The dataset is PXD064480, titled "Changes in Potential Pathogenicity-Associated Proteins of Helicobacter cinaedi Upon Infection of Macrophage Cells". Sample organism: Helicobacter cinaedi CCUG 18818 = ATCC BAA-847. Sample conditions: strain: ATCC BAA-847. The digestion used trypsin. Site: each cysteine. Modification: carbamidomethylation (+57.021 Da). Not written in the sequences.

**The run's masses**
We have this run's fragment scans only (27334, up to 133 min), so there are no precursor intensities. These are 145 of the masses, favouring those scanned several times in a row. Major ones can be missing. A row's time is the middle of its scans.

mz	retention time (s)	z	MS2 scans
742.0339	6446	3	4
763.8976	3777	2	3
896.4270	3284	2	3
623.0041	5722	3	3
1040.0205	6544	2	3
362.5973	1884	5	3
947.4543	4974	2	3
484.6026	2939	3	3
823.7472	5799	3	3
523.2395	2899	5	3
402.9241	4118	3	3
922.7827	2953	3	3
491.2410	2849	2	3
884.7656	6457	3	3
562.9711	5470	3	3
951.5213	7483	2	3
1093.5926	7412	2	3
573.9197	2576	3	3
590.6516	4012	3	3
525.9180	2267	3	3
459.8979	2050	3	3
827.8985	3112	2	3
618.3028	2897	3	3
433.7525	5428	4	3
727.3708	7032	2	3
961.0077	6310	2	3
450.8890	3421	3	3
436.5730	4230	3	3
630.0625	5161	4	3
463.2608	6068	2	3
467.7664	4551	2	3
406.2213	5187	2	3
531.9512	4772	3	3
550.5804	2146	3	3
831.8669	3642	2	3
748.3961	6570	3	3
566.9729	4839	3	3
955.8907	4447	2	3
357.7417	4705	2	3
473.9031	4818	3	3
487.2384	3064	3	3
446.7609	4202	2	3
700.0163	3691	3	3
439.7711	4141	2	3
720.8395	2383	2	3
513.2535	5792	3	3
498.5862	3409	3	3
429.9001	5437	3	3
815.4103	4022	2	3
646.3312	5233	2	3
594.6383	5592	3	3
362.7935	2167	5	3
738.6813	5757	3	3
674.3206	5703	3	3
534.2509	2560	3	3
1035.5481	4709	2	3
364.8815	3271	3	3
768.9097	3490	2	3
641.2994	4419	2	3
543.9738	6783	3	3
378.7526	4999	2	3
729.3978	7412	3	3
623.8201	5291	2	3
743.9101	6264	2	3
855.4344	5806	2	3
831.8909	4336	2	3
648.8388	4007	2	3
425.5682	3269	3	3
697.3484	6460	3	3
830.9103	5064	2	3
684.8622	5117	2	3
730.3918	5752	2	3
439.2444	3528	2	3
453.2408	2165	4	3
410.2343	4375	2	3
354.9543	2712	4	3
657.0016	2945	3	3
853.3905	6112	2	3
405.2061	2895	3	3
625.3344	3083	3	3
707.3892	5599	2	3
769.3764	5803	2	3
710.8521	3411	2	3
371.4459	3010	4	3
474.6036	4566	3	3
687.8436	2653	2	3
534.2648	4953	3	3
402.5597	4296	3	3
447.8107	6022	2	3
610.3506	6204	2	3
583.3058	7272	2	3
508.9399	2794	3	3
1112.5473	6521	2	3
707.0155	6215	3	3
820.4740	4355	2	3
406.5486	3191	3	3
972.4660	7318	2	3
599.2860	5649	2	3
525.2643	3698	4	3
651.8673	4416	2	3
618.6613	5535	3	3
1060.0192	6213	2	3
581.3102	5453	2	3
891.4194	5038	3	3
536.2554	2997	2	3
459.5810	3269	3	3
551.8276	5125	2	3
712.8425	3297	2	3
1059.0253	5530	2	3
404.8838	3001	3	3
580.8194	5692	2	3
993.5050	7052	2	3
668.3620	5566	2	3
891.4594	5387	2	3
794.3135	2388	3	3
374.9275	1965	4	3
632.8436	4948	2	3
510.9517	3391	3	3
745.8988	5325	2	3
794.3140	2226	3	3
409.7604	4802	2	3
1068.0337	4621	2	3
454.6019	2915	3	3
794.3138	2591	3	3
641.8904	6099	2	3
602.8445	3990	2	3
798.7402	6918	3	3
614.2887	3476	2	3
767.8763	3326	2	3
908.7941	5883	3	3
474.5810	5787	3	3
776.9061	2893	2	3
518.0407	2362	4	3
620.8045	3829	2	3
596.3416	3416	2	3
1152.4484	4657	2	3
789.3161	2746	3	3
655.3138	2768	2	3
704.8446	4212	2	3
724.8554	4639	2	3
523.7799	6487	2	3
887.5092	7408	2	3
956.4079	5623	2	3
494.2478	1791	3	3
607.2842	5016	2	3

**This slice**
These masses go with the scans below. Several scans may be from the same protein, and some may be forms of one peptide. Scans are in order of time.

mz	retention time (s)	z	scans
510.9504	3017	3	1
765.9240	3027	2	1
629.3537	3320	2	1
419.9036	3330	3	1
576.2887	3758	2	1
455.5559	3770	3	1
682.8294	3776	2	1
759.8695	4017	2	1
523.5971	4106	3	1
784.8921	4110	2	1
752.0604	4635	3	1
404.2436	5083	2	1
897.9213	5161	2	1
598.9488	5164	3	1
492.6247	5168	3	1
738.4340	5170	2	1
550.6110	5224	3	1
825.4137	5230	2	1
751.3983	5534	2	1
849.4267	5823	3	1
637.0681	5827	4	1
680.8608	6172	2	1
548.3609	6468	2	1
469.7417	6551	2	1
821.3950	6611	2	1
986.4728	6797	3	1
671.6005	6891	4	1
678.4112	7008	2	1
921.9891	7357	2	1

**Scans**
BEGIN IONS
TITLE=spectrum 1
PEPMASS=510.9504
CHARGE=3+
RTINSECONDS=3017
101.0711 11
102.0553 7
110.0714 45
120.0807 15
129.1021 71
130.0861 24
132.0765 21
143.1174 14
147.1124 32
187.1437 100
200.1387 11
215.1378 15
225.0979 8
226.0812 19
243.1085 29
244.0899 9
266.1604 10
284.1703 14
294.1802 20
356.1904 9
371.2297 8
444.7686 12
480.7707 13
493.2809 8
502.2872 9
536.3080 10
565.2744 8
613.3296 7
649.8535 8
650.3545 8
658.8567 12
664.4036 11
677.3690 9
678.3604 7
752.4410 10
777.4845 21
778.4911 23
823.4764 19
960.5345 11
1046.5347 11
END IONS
Matches:
- TLENIHAIQNIHK (confident, 99%)
From: Cell division protein (tou1, A0AAI8MP81)
Fragment assignments:
- y1, 147.1124
- y2, 284.1703
- y6, 752.4410
- y7, 823.4764
- y8, 960.5345
- y8 2+, 480.7707
- y11 2+, 658.8567
- b2, 215.1378
- y1-H2O, 129.1021
- y1-NH3, 130.0861
- y2-H2O, 266.1604
- y11-H2O 2+, 649.8535
- a2, 187.1437
- int(EN-H2O), 226.0812
- int(QN), 243.1085
- int(EN), 244.0899
- int(IQN), 356.1904
- imm Q, 101.0711
- imm E, 102.0553
- imm H, 110.0714
- y11-H2O 2+ iso1, 650.3545

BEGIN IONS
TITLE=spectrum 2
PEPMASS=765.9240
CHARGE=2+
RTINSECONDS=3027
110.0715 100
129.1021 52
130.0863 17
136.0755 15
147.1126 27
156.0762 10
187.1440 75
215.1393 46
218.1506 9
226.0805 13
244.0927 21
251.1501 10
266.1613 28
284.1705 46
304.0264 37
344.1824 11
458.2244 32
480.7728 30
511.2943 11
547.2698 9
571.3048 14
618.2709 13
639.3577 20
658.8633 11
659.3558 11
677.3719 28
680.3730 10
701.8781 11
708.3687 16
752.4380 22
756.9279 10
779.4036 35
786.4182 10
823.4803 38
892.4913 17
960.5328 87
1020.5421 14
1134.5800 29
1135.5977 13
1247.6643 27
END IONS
Same neutral mass as scan 1, at another charge and at about the same time. Shared peaks include that scan's b2, y1, y2, y6, y7, y8, y8 2+ and y11 2+.
Matches:
- TLENIHAIQNIHK (confident, 99%)
From: Cell division protein (tou1, A0AAI8MP81)
Fragment assignments:
- y1, 147.1126
- y2, 284.1705
- y4, 511.2943
- y5, 639.3577
- y6, 752.4380
- y7, 823.4803
- y8, 960.5328
- y8 2+, 480.7728
- y11 2+, 658.8633
- b2, 215.1393
- b3, 344.1824
- b4, 458.2244
- b5, 571.3048
- b6, 708.3687
- b7, 779.4036
- b8, 892.4913
- b9, 1020.5421
- b10, 1134.5800
- b11, 1247.6643
- y1-H2O, 129.1021
- y1-NH3, 130.0863
- y2-H2O, 266.1613
- a2, 187.1440
- a6, 680.3730
- p-H2O 2+, 756.9279
- int(EN-H2O), 226.0805
- int(EN), 244.0927
- int(IH), 251.1501
- imm H, 110.0715

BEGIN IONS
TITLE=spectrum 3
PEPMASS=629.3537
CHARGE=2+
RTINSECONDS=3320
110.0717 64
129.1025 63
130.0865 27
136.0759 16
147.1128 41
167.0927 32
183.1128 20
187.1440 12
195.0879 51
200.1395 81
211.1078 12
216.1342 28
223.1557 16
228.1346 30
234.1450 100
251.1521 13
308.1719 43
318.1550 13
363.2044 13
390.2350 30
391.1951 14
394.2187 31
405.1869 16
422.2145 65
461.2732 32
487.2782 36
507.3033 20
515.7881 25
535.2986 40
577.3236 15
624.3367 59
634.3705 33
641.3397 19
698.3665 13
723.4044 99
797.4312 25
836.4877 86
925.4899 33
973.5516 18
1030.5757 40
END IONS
Matches:
- NLGHIVYAGVSK (confident, 99%)
From: Phosphoribosylamine--glycine ligase (purD, A0AAI8QGD7)
Fragment assignments:
- y1, 147.1128
- y2, 234.1450
- y4, 390.2350
- y5, 461.2732
- y6, 624.3367
- y7, 723.4044
- y8, 836.4877
- y9, 973.5516
- y9 2+, 487.2782
- y10, 1030.5757
- y10 2+, 515.7881
- b2, 228.1346
- b4, 422.2145
- b5, 535.2986
- b6, 634.3705
- b7, 797.4312
- b9, 925.4899
- y1-H2O, 129.1025
- y1-NH3, 130.0865
- y2-H2O, 216.1342
- b2-NH3, 211.1078
- b4-NH3, 405.1869
- a2, 200.1395
- a4, 394.2187
- a5, 507.3033
- int(GH-CO), 167.0927
- int(GH), 195.0879
- int(HI-CO), 223.1557
- int(HI), 251.1521
- int(LGH), 308.1719
- int(VYAG), 391.1951
- imm H, 110.0717
- imm Y, 136.0759

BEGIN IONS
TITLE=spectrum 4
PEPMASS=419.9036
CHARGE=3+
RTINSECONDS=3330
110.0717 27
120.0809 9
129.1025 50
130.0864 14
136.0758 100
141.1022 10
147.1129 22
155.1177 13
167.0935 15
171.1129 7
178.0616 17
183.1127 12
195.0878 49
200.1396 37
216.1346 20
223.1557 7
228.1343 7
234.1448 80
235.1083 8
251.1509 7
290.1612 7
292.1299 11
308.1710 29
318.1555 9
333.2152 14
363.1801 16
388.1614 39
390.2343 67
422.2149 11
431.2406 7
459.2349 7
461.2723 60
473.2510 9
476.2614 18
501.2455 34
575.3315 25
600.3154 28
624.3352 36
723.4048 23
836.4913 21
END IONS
Same neutral mass as scan 3, at another charge and at about the same time. The peaks in common include that scan's b4, y1, y2, y4, y5, y6, y7 and y8.
Matches:
- NLGHIVYAGVSK (confident, 99%)
From: Phosphoribosylamine--glycine ligase (purD, A0AAI8QGD7)
Fragment assignments:
- y1, 147.1129
- y2, 234.1448
- y3, 333.2152
- y4, 390.2343
- y5, 461.2723
- y6, 624.3352
- y7, 723.4048
- y8, 836.4913
- b2, 228.1343
- b4, 422.2149
- y1-H2O, 129.1025
- y1-NH3, 130.0864
- y2-H2O, 216.1346
- a2, 200.1396
- int(GH-CO), 167.0935
- int(LG), 171.1129
- int(GH), 195.0878
- int(HI-CO), 223.1557
- int(YA), 235.1083
- int(HI), 251.1509
- int(YAG), 292.1299
- int(LGH), 308.1710
- imm H, 110.0717
- imm Y, 136.0758

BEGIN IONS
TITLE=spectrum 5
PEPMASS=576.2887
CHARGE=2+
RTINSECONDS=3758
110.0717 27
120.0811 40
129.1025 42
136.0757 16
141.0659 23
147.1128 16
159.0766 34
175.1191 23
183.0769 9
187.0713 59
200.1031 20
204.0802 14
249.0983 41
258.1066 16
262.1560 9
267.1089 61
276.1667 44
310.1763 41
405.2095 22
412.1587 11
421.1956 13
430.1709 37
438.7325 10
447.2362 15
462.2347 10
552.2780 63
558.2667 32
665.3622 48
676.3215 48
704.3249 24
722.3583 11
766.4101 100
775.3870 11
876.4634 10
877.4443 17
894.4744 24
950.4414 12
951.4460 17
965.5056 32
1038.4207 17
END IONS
Matches:
- GEAQTLFETR (confident, 99%)
From: Cell division protein (tou1, A0AAI8MP81)
Fragment assignments:
- y1, 175.1191
- y2, 276.1667
- y3, 405.2095
- y4, 552.2780
- y5, 665.3622
- y6, 766.4101
- y7, 894.4744
- y8, 965.5056
- b2, 187.0713
- b3, 258.1066
- y7-H2O, 876.4634
- y7-NH3, 877.4443
- y7-H2O 2+, 438.7325
- a2, 159.0766
- int(AQ), 200.1031
- imm F, 120.0811

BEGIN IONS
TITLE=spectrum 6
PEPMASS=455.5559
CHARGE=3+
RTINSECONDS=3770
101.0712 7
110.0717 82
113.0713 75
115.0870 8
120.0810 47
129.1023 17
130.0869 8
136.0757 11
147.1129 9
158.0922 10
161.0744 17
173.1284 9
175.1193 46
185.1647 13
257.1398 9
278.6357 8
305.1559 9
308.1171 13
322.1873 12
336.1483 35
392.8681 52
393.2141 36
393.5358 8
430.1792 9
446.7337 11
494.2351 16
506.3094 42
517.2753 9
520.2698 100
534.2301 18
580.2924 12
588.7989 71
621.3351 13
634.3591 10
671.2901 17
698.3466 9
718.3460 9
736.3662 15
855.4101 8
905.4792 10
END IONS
Matches:
- GMHFRDDIAFR (confident, 99%)
From: Phosphoribosylamine--glycine ligase (purD, A0AAI8QGD7)
Fragment assignments:
- y1, 175.1193
- y2, 322.1873
- y4, 506.3094
- y5, 621.3351
- y6, 736.3662
- y7 2+, 446.7337
- y8 2+, 520.2698
- y9 2+, 588.7989
- y9 3+, 392.8681
- b7 2+, 430.1792
- y1-NH3, 158.0922
- y6-H2O, 718.3460
- b3-H2O, 308.1171
- a2, 161.0744
- int(FRDD), 534.2301
- imm H, 110.0717
- imm F, 120.0810

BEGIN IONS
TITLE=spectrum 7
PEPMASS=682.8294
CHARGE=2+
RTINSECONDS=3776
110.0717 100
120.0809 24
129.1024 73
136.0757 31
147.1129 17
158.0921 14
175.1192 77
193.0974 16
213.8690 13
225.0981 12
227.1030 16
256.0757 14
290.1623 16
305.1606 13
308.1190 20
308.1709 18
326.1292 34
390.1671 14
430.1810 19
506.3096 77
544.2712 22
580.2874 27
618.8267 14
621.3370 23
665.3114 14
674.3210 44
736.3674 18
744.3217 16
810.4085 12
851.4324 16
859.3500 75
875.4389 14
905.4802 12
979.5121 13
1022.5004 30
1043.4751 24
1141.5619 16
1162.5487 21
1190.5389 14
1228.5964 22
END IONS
The same neutral mass as scan 6, in a different charge state and at about the same time. The peaks in common include that scan's b7 2+, y1, y4, y5 and y6.
Matches:
- GMHFRDDIAFR (confident, 99%)
From: Phosphoribosylamine--glycine ligase (purD, A0AAI8QGD7)
Fragment assignments:
- y1, 175.1192
- y4, 506.3096
- y5, 621.3370
- y6, 736.3674
- b3, 326.1292
- b6, 744.3217
- b7, 859.3500
- b7 2+, 430.1810
- b9, 1043.4751
- b10, 1190.5389
- y1-NH3, 158.0921
- y2-NH3, 305.1606
- y7-NH3, 875.4389
- y8-NH3, 1022.5004
- y9-NH3 2+, 580.2874
- b3-H2O, 308.1190
- a10, 1162.5487
- p-NH3 2+, 674.3210
- imm H, 110.0717
- imm F, 120.0809

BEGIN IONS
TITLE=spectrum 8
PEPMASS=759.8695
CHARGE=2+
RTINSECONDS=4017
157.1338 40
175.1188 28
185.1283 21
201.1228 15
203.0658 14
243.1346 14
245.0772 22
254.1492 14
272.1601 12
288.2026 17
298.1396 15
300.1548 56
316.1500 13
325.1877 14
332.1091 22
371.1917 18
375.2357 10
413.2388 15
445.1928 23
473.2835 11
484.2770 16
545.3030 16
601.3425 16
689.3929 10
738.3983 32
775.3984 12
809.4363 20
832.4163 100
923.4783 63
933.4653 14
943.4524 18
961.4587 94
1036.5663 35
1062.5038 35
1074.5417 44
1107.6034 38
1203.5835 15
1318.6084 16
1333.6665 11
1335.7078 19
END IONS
Matches:
- LSDELEGTEQEIR (confident, 99%)
From: Transcriptional regulator (HCBAA847_1747, A0AAI8MPG0)
Fragment assignments:
- y1, 175.1188
- y2, 288.2026
- y4, 545.3030
- y6, 775.3984
- y7, 832.4163
- y8, 961.4587
- y9, 1074.5417
- y10, 1203.5835
- y11, 1318.6084
- b2, 201.1228
- b3, 316.1500
- b4, 445.1928
- y8-H2O, 943.4524
- b3-H2O, 298.1396
- int(SD), 203.0658
- int(EL), 243.1346
- int(DE), 245.0772
- int(SDE), 332.1091
- int(QEI), 371.1917
Probable co-eluting peptide: AIDLAINAHQGQLR (2+, m/z 760.42): b2 185.1283, b3 300.1548, b4 413.2388, y4 473.2835, b5 484.2770, y5 601.3425, y6 738.3983, y7 809.4363, y8 923.4783, y9 1036.5663, y10 1107.6034, y12 1335.7078

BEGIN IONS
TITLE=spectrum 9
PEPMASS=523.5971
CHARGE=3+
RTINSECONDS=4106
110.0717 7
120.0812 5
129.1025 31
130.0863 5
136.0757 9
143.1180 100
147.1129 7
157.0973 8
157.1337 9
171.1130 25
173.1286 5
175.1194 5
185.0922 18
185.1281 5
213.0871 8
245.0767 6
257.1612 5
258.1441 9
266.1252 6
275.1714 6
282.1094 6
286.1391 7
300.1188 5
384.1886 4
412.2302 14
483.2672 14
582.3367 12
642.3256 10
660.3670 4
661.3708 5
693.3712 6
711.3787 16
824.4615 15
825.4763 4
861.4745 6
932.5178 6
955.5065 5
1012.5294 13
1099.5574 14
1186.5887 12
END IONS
Matches:
- GIDPSSGMLEVAHQK (confident, 99%)
From: Demethylmenaquinone methyltransferase (ubiE, A0ABN0BDT5)
Fragment assignments:
- y1, 147.1129
- y2, 275.1714
- y3, 412.2302
- y4, 483.2672
- y5, 582.3367
- y6, 711.3787
- y7, 824.4615
- y8, 955.5065
- y9, 1012.5294
- y10, 1099.5574
- y11, 1186.5887
- y12 2+, 642.3256
- b2, 171.1130
- b3, 286.1391
- y1-H2O, 129.1025
- y1-NH3, 130.0863
- y2-H2O, 257.1612
- y6-H2O, 693.3712
- a2, 143.1180
- a3, 258.1441
- int(PS-CO), 157.0973
- int(PS), 185.0922
- int(DP), 213.0871
- int(HQ), 266.1252
- int(DPS-H2O), 282.1094
- int(DPS), 300.1188
- imm H, 110.0717

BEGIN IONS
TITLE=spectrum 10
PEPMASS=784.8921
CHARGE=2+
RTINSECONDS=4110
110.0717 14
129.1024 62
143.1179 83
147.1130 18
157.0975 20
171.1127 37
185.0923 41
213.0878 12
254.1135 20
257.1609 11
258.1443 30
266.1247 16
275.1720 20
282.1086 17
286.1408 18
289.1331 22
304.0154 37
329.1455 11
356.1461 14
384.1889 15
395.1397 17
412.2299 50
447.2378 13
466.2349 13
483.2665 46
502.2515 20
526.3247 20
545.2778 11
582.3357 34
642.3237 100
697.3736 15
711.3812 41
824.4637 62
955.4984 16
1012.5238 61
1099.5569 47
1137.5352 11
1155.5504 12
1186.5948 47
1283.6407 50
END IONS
Same neutral mass as scan 9, at another charge and at about the same time. The peaks in common include that scan's y5, y6, y7, y8, y9, y10, y11 and y12 2+.
Matches:
- GIDPSSGMLEVAHQK (confident, 99%)
From: Demethylmenaquinone methyltransferase (ubiE, A0ABN0BDT5)
Fragment assignments:
- y1, 147.1130
- y2, 275.1720
- y3, 412.2299
- y4, 483.2665
- y5, 582.3357
- y6, 711.3812
- y7, 824.4637
- y8, 955.4984
- y9, 1012.5238
- y10, 1099.5569
- y11, 1186.5948
- y12, 1283.6407
- y12 2+, 642.3237
- b2, 171.1127
- b3, 286.1408
- y1-H2O, 129.1024
- y2-H2O, 257.1609
- a2, 143.1179
- a3, 258.1443
- int(PS-CO), 157.0975
- int(PS), 185.0923
- int(DP), 213.0878
- int(HQ), 266.1247
- int(PSSG), 329.1455
- imm H, 110.0717

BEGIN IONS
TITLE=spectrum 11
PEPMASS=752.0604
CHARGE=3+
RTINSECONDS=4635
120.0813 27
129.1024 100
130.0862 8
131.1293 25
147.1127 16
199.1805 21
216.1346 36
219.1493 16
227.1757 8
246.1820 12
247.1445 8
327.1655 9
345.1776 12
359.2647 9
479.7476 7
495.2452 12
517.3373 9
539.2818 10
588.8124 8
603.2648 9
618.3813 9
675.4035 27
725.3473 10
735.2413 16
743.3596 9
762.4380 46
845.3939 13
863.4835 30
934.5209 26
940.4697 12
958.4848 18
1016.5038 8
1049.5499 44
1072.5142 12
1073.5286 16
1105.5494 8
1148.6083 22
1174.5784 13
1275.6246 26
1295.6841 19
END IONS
Matches: unidentified

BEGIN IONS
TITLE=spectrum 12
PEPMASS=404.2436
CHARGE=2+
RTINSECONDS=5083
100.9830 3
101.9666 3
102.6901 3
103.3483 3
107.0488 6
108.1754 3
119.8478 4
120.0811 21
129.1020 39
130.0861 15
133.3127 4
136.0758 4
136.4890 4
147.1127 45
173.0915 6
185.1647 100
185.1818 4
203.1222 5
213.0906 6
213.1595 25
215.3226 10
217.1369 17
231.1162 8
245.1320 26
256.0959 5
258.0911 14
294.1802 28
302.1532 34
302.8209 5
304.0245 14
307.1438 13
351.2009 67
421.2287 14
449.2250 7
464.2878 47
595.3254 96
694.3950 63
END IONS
Matches:
- IVMLGFK (confident, 99%)
From: Transcriptional regulator (HCBAA847_1747, A0AAI8MPG0)
Fragment assignments:
- y1, 147.1127
- y2, 294.1802
- y3, 351.2009
- y4, 464.2878
- y5, 595.3254
- y6, 694.3950
- b2, 213.1595
- y1-H2O, 129.1020
- y1-NH3, 130.0861
- a2, 185.1647
- int(VM-CO), 203.1222
- int(ML-CO), 217.1369
- int(VM), 231.1162
- int(ML), 245.1320
- int(MLG), 302.1532
- imm F, 120.0811

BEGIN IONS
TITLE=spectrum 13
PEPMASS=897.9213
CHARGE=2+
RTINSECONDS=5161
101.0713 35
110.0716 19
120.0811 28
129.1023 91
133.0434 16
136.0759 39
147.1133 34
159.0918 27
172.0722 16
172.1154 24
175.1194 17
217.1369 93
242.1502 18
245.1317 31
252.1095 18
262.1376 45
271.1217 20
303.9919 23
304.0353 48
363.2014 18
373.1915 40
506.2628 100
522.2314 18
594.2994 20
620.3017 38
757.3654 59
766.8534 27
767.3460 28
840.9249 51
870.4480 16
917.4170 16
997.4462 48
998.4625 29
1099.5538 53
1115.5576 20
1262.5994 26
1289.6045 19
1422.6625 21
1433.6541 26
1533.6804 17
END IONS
Matches:
- MLQCYTQIHNPFDK (confident, 99%)
From: Cell division protein (tou1, A0AAI8MP81)
Fragment assignments:
- y1, 147.1133
- y2, 262.1376
- y4, 506.2628
- y5, 620.3017
- y6, 757.3654
- y7, 870.4480
- y9, 1099.5538
- y10, 1262.5994
- y11, 1422.6625
- b2, 245.1317
- b3, 373.1915
- b12, 1533.6804
- b12 2+, 767.3460
- y1-H2O, 129.1023
- y12-H2O 2+, 766.8534
- a2, 217.1369
- int(LQ), 242.1502
- int(HN), 252.1095
- imm Q, 101.0713
- imm H, 110.0716
- imm F, 120.0811
- imm C(cam), 133.0434
- imm Y, 136.0759

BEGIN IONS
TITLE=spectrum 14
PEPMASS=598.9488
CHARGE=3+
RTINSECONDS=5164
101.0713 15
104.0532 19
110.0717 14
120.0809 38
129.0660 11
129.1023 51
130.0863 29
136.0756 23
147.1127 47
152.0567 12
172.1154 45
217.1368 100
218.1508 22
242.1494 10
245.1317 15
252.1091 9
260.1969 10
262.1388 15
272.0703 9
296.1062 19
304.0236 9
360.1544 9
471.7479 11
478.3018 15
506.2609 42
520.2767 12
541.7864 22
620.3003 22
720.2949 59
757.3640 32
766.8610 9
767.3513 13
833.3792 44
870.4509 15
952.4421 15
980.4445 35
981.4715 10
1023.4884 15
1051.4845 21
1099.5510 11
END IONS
The same neutral mass as scan 13, in a different charge state and at about the same time. Shared peaks include scan 13's b12 2+, y1, y2, y4, y5, y6, y7 and y9.
Matches:
- MLQCYTQIHNPFDK (confident, 99%)
From: Cell division protein (tou1, A0AAI8MP81)
Fragment assignments:
- y1, 147.1127
- y2, 262.1388
- y4, 506.2609
- y5, 620.3003
- y6, 757.3640
- y7, 870.4509
- y9, 1099.5510
- b2, 245.1317
- b12 2+, 767.3513
- y1-H2O, 129.1023
- y1-NH3, 130.0863
- y8-NH3, 981.4715
- a2, 217.1368
- int(LQ), 242.1494
- int(HN), 252.1091
- int(PFD), 360.1544
- imm Q, 101.0713
- imm M, 104.0532
- imm H, 110.0717
- imm F, 120.0809
- imm Y, 136.0756

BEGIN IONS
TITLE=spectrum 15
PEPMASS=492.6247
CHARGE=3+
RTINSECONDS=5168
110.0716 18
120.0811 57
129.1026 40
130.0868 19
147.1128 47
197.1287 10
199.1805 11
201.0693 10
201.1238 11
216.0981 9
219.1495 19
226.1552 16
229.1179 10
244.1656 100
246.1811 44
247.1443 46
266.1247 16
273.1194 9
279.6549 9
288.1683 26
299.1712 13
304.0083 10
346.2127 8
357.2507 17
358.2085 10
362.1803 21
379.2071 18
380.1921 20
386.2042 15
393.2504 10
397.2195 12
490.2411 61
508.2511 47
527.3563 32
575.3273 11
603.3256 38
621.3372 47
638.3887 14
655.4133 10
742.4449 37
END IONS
Matches:
- EIHQILSQGLLPK (confident, 99%)
From: Cell division protein (tou1, A0AAI8MP81)
Fragment assignments:
- y1, 147.1128
- y2, 244.1656
- y3, 357.2507
- y5, 527.3563
- y6, 655.4133
- y7, 742.4449
- b3, 380.1921
- b4, 508.2511
- b5, 621.3372
- y1-H2O, 129.1026
- y1-NH3, 130.0868
- y2-H2O, 226.1552
- y6-NH3, 638.3887
- b3-H2O, 362.1803
- b4-H2O, 490.2411
- b5-H2O, 603.3256
- int(LS), 201.1238
- int(SQ), 216.0981
- int(HQ), 266.1247
- int(SQG), 273.1194
- int(QGL), 299.1712
- int(IHQ), 379.2071
- int(LSQG), 386.2042
- imm H, 110.0716

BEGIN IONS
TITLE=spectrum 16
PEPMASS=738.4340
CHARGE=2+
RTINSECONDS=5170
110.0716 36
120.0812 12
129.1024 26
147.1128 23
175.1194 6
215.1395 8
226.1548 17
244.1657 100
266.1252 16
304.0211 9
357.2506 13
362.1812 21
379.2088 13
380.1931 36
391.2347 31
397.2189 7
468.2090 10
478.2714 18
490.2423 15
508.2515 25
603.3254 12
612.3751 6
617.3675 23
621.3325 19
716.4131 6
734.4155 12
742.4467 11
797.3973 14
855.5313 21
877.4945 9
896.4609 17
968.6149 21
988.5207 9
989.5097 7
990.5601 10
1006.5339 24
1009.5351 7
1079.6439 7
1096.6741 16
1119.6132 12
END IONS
Same neutral mass as scan 15, in a different charge state and at about the same time. The peaks in common include that scan's b3, b4, b5, y1, y2, y3 and y7.
Matches:
- EIHQILSQGLLPK (confident, 99%)
From: Cell division protein (tou1, A0AAI8MP81)
Fragment assignments:
- y1, 147.1128
- y2, 244.1657
- y3, 357.2506
- y7, 742.4467
- y8, 855.5313
- y9, 968.6149
- y10, 1096.6741
- y11 2+, 617.3675
- b3, 380.1931
- b4, 508.2515
- b5, 621.3325
- b6, 734.4155
- b9, 1006.5339
- b10, 1119.6132
- y1-H2O, 129.1024
- y2-H2O, 226.1548
- y10-NH3, 1079.6439
- b3-H2O, 362.1812
- b4-H2O, 490.2423
- b5-H2O, 603.3254
- b6-H2O, 716.4131
- b9-H2O, 988.5207
- b9-NH3, 989.5097
- a2, 215.1395
- int(HQ), 266.1252
- int(IHQ), 379.2088
- imm H, 110.0716

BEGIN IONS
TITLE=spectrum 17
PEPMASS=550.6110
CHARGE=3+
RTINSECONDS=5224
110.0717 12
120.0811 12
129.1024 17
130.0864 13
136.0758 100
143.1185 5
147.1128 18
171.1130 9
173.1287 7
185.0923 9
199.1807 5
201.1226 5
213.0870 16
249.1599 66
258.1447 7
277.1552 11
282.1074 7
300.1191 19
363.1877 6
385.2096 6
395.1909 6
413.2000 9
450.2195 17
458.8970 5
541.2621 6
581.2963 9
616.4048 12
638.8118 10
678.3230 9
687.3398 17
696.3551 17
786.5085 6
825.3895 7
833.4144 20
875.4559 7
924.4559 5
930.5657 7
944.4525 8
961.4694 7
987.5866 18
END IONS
Matches:
- YLPDSIQHFVSSEK (confident, 99%)
From: Demethylmenaquinone methyltransferase (ubiE, A0ABN0BDT5)
Fragment assignments:
- y1, 147.1128
- y3, 363.1877
- y4, 450.2195
- y6, 696.3551
- y7, 833.4144
- y8, 961.4694
- y10 2+, 581.2963
- y11 2+, 638.8118
- y12 2+, 687.3398
- b2, 277.1552
- y1-H2O, 129.1024
- y1-NH3, 130.0864
- y2-H2O, 258.1447
- y8-NH3, 944.4525
- a2, 249.1599
- int(SI-CO), 173.1287
- int(PD-CO), 185.0923
- int(SI), 201.1226
- int(PD), 213.0870
- int(PDS-H2O), 282.1074
- int(PDS), 300.1191
- int(LPDS), 413.2000
- int(PDSIQ), 541.2621
- int(PDSIQH), 678.3230
- imm H, 110.0717
- imm F, 120.0811
- imm Y, 136.0758

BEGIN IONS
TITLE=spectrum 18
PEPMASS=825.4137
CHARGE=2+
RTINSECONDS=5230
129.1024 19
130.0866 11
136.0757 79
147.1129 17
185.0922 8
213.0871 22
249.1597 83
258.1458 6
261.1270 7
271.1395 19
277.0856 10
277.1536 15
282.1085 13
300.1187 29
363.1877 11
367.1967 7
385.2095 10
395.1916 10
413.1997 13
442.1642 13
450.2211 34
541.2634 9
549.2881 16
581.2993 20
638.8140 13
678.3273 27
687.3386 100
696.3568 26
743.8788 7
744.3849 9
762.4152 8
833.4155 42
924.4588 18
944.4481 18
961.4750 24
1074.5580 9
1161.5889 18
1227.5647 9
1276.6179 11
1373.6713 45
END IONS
Same neutral mass as scan 17, in a different charge state and at about the same time. Shared peaks include scan 17's y3, y4, y6, y7, y8, y10 2+, y11 2+ and y12 2+.
Matches:
- YLPDSIQHFVSSEK (confident, 99%)
From: Demethylmenaquinone methyltransferase (ubiE, A0ABN0BDT5)
Fragment assignments:
- y1, 147.1129
- y3, 363.1877
- y4, 450.2211
- y5, 549.2881
- y6, 696.3568
- y7, 833.4155
- y8, 961.4750
- y9, 1074.5580
- y10, 1161.5889
- y10 2+, 581.2993
- y11, 1276.6179
- y11 2+, 638.8140
- y12, 1373.6713
- y12 2+, 687.3386
- y13 2+, 743.8788
- b2, 277.1536
- y1-H2O, 129.1024
- y1-NH3, 130.0866
- y2-H2O, 258.1458
- y8-NH3, 944.4481
- y12-H2O 2+, 678.3273
- a2, 249.1597
- int(PD-CO), 185.0922
- int(PD), 213.0871
- int(PDS-H2O), 282.1085
- int(PDS), 300.1187
- int(PDSIQ), 541.2634
- imm Y, 136.0757
- y13 2+ iso1, 744.3849

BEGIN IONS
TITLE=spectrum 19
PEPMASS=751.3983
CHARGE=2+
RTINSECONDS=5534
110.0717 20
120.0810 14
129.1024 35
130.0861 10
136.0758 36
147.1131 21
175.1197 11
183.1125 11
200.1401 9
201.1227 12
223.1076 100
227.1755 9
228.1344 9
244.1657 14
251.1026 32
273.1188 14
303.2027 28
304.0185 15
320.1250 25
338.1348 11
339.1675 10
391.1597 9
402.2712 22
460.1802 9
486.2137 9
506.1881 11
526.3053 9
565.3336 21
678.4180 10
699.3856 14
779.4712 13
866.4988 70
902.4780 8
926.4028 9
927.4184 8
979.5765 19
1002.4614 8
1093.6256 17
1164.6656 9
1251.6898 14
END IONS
Matches:
- SYSANISTLYVGVK (confident, 99%)
From: Demethylmenaquinone methyltransferase (ubiE, A0ABN0BDT5)
Fragment assignments:
- y1, 147.1131
- y3, 303.2027
- y4, 402.2712
- y5, 565.3336
- y6, 678.4180
- y7, 779.4712
- y8, 866.4988
- y9, 979.5765
- y10, 1093.6256
- y11, 1164.6656
- y12, 1251.6898
- b2, 251.1026
- b3, 338.1348
- y1-H2O, 129.1024
- y1-NH3, 130.0861
- b3-H2O, 320.1250
- b4-H2O, 391.1597
- b5-NH3, 506.1881
- a2, 223.1076
- int(IS-H2O), 183.1125
- int(NI-CO), 200.1401
- int(IS), 201.1227
- int(NI), 228.1344
- int(SAN), 273.1188
- imm Y, 136.0758

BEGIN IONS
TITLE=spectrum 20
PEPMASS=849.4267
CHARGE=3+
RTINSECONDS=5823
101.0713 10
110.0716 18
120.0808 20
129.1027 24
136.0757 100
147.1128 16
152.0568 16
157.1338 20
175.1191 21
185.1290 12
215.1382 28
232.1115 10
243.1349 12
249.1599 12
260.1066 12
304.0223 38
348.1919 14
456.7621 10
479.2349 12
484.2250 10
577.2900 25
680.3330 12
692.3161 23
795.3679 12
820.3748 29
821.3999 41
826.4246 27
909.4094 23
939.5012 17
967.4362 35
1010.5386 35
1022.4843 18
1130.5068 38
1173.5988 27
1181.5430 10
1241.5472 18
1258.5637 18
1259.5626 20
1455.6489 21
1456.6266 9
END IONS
Matches:
- AIYIHNNIAYLQYFQDCNKR isolated at M+2 (confident, 99%)
From: Cell division protein (tou1, A0AAI8MP81)
Fragment assignments:
- y1, 175.1191
- y4, 577.2900
- y5, 692.3161
- y6, 820.3748
- y7, 967.4362
- y7 2+, 484.2250
- y8, 1130.5068
- y9, 1258.5637
- b2, 185.1290
- b3, 348.1919
- b7, 826.4246
- b8, 939.5012
- b9, 1010.5386
- b10, 1173.5988
- y9-NH3, 1241.5472
- a2, 157.1338
- int(IHNN), 479.2349
- imm Q, 101.0713
- imm H, 110.0716
- imm F, 120.0808
- imm Y, 136.0757
- y9 iso1, 1259.5626

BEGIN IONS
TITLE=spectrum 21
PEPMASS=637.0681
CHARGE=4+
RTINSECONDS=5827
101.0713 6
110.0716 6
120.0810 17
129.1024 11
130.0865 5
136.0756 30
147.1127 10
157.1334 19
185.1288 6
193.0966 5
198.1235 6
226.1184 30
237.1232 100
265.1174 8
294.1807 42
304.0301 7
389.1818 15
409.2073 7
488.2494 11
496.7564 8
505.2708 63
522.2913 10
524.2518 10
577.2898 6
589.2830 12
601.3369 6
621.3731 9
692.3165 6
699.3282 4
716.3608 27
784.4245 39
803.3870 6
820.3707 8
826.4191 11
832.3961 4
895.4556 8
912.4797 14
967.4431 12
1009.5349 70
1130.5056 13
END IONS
Matches:
- AIYIHNNIAYLQYFQDCNKR isolated at M+1 (probable, 90%)
From: Cell division protein (tou1, A0AAI8MP81)
Fragment assignments:
- y4, 577.2898
- y5, 692.3165
- y6, 820.3707
- y7, 967.4431
- y8, 1130.5056
- y12 2+, 803.3870
- b2, 185.1288
- b7, 826.4191
- a2, 157.1334
- imm Q, 101.0713
- imm H, 110.0716
- imm F, 120.0810
- imm Y, 136.0756

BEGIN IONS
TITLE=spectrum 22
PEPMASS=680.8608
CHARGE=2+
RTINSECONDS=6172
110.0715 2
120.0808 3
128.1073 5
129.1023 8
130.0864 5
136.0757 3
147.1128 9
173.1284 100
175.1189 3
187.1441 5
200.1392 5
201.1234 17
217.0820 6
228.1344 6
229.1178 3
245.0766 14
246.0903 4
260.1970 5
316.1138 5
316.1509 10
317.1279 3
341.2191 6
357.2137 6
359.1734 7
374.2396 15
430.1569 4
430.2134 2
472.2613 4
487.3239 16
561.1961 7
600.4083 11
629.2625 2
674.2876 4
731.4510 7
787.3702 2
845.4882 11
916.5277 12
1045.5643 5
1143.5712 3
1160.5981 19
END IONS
Matches:
- SIDEANMLLNIK (confident, 99%)
From: Cell division protein (tou1, A0AAI8MP81)
Fragment assignments:
- y1, 147.1128
- y2, 260.1970
- y3, 374.2396
- y4, 487.3239
- y5, 600.4083
- y6, 731.4510
- y7, 845.4882
- y8, 916.5277
- y9, 1045.5643
- y10, 1160.5981
- b2, 201.1234
- b3, 316.1509
- y1-H2O, 129.1023
- y1-NH3, 130.0864
- y3-NH3, 357.2137
- y10-NH3, 1143.5712
- a2, 173.1284
- int(LN-CO), 200.1392
- int(DE-CO), 217.0820
- int(LN), 228.1344
- int(ID), 229.1178
- int(DE), 245.0766
- int(NM), 246.0903
- int(DEA), 316.1138
- int(ANM), 317.1279
- int(LLN), 341.2191
- int(NML), 359.1734
- int(DEAN), 430.1569
- int(ANML), 430.2134
- int(NMLL), 472.2613

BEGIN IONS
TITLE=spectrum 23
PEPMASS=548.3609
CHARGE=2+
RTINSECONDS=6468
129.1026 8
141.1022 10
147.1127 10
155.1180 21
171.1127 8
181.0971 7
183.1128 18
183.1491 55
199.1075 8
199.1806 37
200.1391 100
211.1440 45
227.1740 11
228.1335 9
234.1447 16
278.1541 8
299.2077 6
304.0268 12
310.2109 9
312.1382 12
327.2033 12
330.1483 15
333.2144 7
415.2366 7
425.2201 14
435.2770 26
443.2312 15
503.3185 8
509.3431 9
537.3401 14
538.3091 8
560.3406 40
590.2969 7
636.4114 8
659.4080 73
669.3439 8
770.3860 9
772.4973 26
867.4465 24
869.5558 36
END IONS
Matches:
- ILPLVGGLVSK (confident, 99%)
From: Demethylmenaquinone methyltransferase (ubiE, A0ABN0BDT5)
Fragment assignments:
- y1, 147.1127
- y2, 234.1447
- y3, 333.2144
- y5, 503.3185
- y6, 560.3406
- y7, 659.4080
- y8, 772.4973
- y9 2+, 435.2770
- b2, 227.1740
- y1-H2O, 129.1026
- a2, 199.1806
- int(PLV), 310.2109
- int(LVGG), 327.2033
- int(PLVGGL), 537.3401
Probable co-eluting peptide: NIPTMLFMK (2+, m/z 547.79): b2 228.1335, y2 278.1541, y3 425.2201, y4 538.3091, y5 669.3439, y7 867.4465

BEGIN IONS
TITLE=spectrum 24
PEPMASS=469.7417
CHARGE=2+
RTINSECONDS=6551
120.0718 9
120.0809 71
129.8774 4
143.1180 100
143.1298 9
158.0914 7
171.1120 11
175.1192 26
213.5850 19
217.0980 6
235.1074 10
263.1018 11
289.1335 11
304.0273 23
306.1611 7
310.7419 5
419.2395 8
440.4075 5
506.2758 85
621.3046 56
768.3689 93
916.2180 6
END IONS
Matches:
- GIFDSLMR (confident, 99%)
From: Demethylmenaquinone methyltransferase (ubiE, A0ABN0BDT5)
Fragment assignments:
- y1, 175.1192
- y2, 306.1611
- y3, 419.2395
- y4, 506.2758
- y5, 621.3046
- y6, 768.3689
- b2, 171.1120
- y1-NH3, 158.0914
- y2-NH3, 289.1335
- a2, 143.1180
- int(FD-CO), 235.1074
- int(FD), 263.1018
- imm F, 120.0809

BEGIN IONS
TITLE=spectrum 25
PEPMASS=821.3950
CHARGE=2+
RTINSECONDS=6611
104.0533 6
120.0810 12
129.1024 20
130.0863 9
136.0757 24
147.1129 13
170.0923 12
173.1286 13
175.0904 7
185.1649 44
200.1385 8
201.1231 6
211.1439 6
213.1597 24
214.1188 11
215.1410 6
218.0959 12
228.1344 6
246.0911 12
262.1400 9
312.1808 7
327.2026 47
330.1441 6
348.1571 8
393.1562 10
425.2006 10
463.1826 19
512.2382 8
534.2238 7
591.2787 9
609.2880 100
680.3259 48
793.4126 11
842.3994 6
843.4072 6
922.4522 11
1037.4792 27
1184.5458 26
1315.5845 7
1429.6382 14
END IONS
Matches:
- IVNMFDEIAPSYDK (confident, 99%)
From: Demethylmenaquinone methyltransferase (ubiE, A0ABN0BDT5)
Fragment assignments:
- y1, 147.1129
- y2, 262.1400
- y3, 425.2006
- y4, 512.2382
- y5, 609.2880
- y6, 680.3259
- y7, 793.4126
- y8, 922.4522
- y9, 1037.4792
- y10, 1184.5458
- y11, 1315.5845
- y12, 1429.6382
- b2, 213.1597
- b3, 327.2026
- y1-H2O, 129.1024
- y1-NH3, 130.0863
- y5-H2O, 591.2787
- a2, 185.1649
- int(VN), 214.1188
- int(NM-CO), 218.0959
- int(NM), 246.0911
- int(PSY-H2O), 330.1441
- int(PSY), 348.1571
- int(NMF), 393.1562
- int(PSYD), 463.1826
- imm M, 104.0533
- imm F, 120.0810
- imm Y, 136.0757

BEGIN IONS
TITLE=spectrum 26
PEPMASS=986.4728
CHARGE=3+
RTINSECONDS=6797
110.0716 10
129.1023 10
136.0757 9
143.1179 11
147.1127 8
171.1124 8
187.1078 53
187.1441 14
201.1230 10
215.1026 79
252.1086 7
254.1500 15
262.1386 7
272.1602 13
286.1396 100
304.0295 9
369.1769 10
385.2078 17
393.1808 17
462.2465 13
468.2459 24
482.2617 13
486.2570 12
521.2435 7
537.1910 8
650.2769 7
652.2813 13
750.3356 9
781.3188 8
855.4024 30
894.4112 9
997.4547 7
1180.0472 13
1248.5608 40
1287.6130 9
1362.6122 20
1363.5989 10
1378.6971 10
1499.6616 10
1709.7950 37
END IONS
Matches:
- DVAVTIGNSDYIPLHNPQELEMQMDK (confident, 99%)
From: Cell division protein (tou1, A0AAI8MP81)
Fragment assignments:
- y1, 147.1127
- y2, 262.1386
- y3, 393.1808
- y4, 521.2435
- y5, 652.2813
- y6, 781.3188
- y7, 894.4112
- y10, 1248.5608
- y11, 1362.6122
- y12, 1499.6616
- y12 2+, 750.3356
- y14, 1709.7950
- y14 2+, 855.4024
- y20 2+, 1180.0472
- b2, 215.1026
- b3, 286.1396
- b4, 385.2078
- b5, 486.2570
- y1-H2O, 129.1023
- b5-H2O, 468.2459
- a2, 187.1078
- int(VA-CO), 143.1179
- int(VA), 171.1124
- int(VT), 201.1230
- int(HN), 252.1086
- int(AVT-H2O), 254.1500
- int(AVT), 272.1602
- int(PLHN), 462.2465
- imm H, 110.0716
- imm Y, 136.0757

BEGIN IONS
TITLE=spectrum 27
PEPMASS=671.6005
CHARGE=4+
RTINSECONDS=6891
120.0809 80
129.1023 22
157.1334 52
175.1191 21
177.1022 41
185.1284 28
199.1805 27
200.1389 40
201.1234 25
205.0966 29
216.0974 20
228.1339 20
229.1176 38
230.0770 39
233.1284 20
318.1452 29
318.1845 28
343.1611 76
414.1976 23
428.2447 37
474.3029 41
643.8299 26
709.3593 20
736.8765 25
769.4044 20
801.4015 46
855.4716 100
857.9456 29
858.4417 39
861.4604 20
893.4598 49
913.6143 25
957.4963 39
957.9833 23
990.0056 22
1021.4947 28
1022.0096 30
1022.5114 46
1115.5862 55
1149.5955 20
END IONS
Matches: unidentified

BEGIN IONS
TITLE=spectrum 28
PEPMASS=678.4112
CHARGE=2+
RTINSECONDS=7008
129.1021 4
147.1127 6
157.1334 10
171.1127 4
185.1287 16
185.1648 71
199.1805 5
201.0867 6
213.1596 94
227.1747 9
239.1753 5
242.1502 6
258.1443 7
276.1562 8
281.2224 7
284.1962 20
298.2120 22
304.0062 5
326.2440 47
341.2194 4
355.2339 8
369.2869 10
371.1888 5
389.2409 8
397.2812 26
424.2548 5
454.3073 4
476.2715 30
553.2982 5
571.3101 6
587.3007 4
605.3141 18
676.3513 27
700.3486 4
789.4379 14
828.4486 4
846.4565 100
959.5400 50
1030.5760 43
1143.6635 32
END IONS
Matches:
- VLLAIGLAESLEK (confident, 99%)
From: Phosphoribosylamine--glycine ligase (purD, A0AAI8QGD7)
Fragment assignments:
- y1, 147.1127
- y2, 276.1562
- y3, 389.2409
- y4, 476.2715
- y5, 605.3141
- y6, 676.3513
- y7, 789.4379
- y8, 846.4565
- y9, 959.5400
- y10, 1030.5760
- y11, 1143.6635
- b2, 213.1596
- b3, 326.2440
- b4, 397.2812
- y1-H2O, 129.1021
- y2-H2O, 258.1443
- y5-H2O, 587.3007
- y8-H2O, 828.4486
- a2, 185.1648
- a4, 369.2869
- int(LA-CO), 157.1334
- int(IG), 171.1127
- int(LA), 185.1287
- int(LL-CO), 199.1805
- int(AE), 201.0867
- int(LL), 227.1747
- int(AIG), 242.1502
- int(IGL), 284.1962
- int(LLA), 298.2120
- int(LAIG), 355.2339

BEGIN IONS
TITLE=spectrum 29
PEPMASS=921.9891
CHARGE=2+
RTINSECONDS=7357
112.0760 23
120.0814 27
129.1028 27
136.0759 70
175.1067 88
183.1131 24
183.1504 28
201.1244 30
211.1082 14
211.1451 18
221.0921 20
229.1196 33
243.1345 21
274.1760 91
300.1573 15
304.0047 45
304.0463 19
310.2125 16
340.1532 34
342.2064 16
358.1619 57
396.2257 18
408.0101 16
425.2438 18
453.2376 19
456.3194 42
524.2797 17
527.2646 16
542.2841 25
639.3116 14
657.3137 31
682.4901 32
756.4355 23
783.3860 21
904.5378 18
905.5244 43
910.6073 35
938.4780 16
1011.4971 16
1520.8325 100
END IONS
Matches: no reliable match

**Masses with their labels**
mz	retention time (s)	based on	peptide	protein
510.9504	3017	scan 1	TLENIHAIQNIHK	tou1
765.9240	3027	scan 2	TLENIHAIQNIHK	tou1
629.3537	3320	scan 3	NLGHIVYAGVSK	purD
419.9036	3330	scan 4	NLGHIVYAGVSK	purD
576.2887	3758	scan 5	GEAQTLFETR	tou1
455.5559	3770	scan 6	GMHFRDDIAFR	purD
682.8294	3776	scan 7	GMHFRDDIAFR	purD
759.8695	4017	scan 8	LSDELEGTEQEIR	Transcriptional regulator (A0AAI8MPG0)
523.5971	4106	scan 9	GIDPSSGMLEVAHQK	ubiE
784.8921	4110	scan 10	GIDPSSGMLEVAHQK	ubiE
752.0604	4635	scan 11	unlabelled	-
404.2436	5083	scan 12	IVMLGFK	Transcriptional regulator (A0AAI8MPG0)
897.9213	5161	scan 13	MLQCYTQIHNPFDK	tou1
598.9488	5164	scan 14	MLQCYTQIHNPFDK	tou1
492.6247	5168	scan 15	EIHQILSQGLLPK	tou1
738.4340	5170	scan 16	EIHQILSQGLLPK	tou1
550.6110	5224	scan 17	YLPDSIQHFVSSEK	ubiE
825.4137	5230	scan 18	YLPDSIQHFVSSEK	ubiE
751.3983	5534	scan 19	SYSANISTLYVGVK	ubiE
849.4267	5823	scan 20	AIYIHNNIAYLQYFQDCNKR isolated at M+2	tou1
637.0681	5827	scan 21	AIYIHNNIAYLQYFQDCNKR isolated at M+1	tou1
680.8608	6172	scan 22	SIDEANMLLNIK	tou1
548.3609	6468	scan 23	ILPLVGGLVSK	ubiE
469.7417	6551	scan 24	GIFDSLMR	ubiE
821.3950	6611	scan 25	IVNMFDEIAPSYDK	ubiE
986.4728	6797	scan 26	DVAVTIGNSDYIPLHNPQELEMQMDK	tou1
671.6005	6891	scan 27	unlabelled	-
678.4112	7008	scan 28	VLLAIGLAESLEK	purD
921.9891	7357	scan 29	unlabelled	-

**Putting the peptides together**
- Scans 1, 2, 5, 13, 14, 15, 16, 20, 21, 22 and 26: 7 peptides of Cell division protein (tou1, A0AAI8MP81). These scans cover residues 68-77, 84-95, 115-127, 135-194 and 254-266 of its 282 residues.
- Scans 3, 4, 6, 7 and 28: 3 peptides of Phosphoribosylamine--glycine ligase (purD, A0AAI8QGD7). These scans cover residues 360-371, 384-396 and 412-422 of its 426 residues.
- Scans 8 and 12: 2 peptides of Transcriptional regulator (HCBAA847_1747, A0AAI8MPG0). These scans cover residues 34-40 and 51-63 of its 73 residues.
- Scans 9, 10, 17, 18, 19, 23, 24 and 25: 6 peptides of Demethylmenaquinone methyltransferase (ubiE, A0ABN0BDT5). These scans cover residues 18-31, 94-108, 179-186, 192-202, 209-222 and 239-252 of its 253 residues.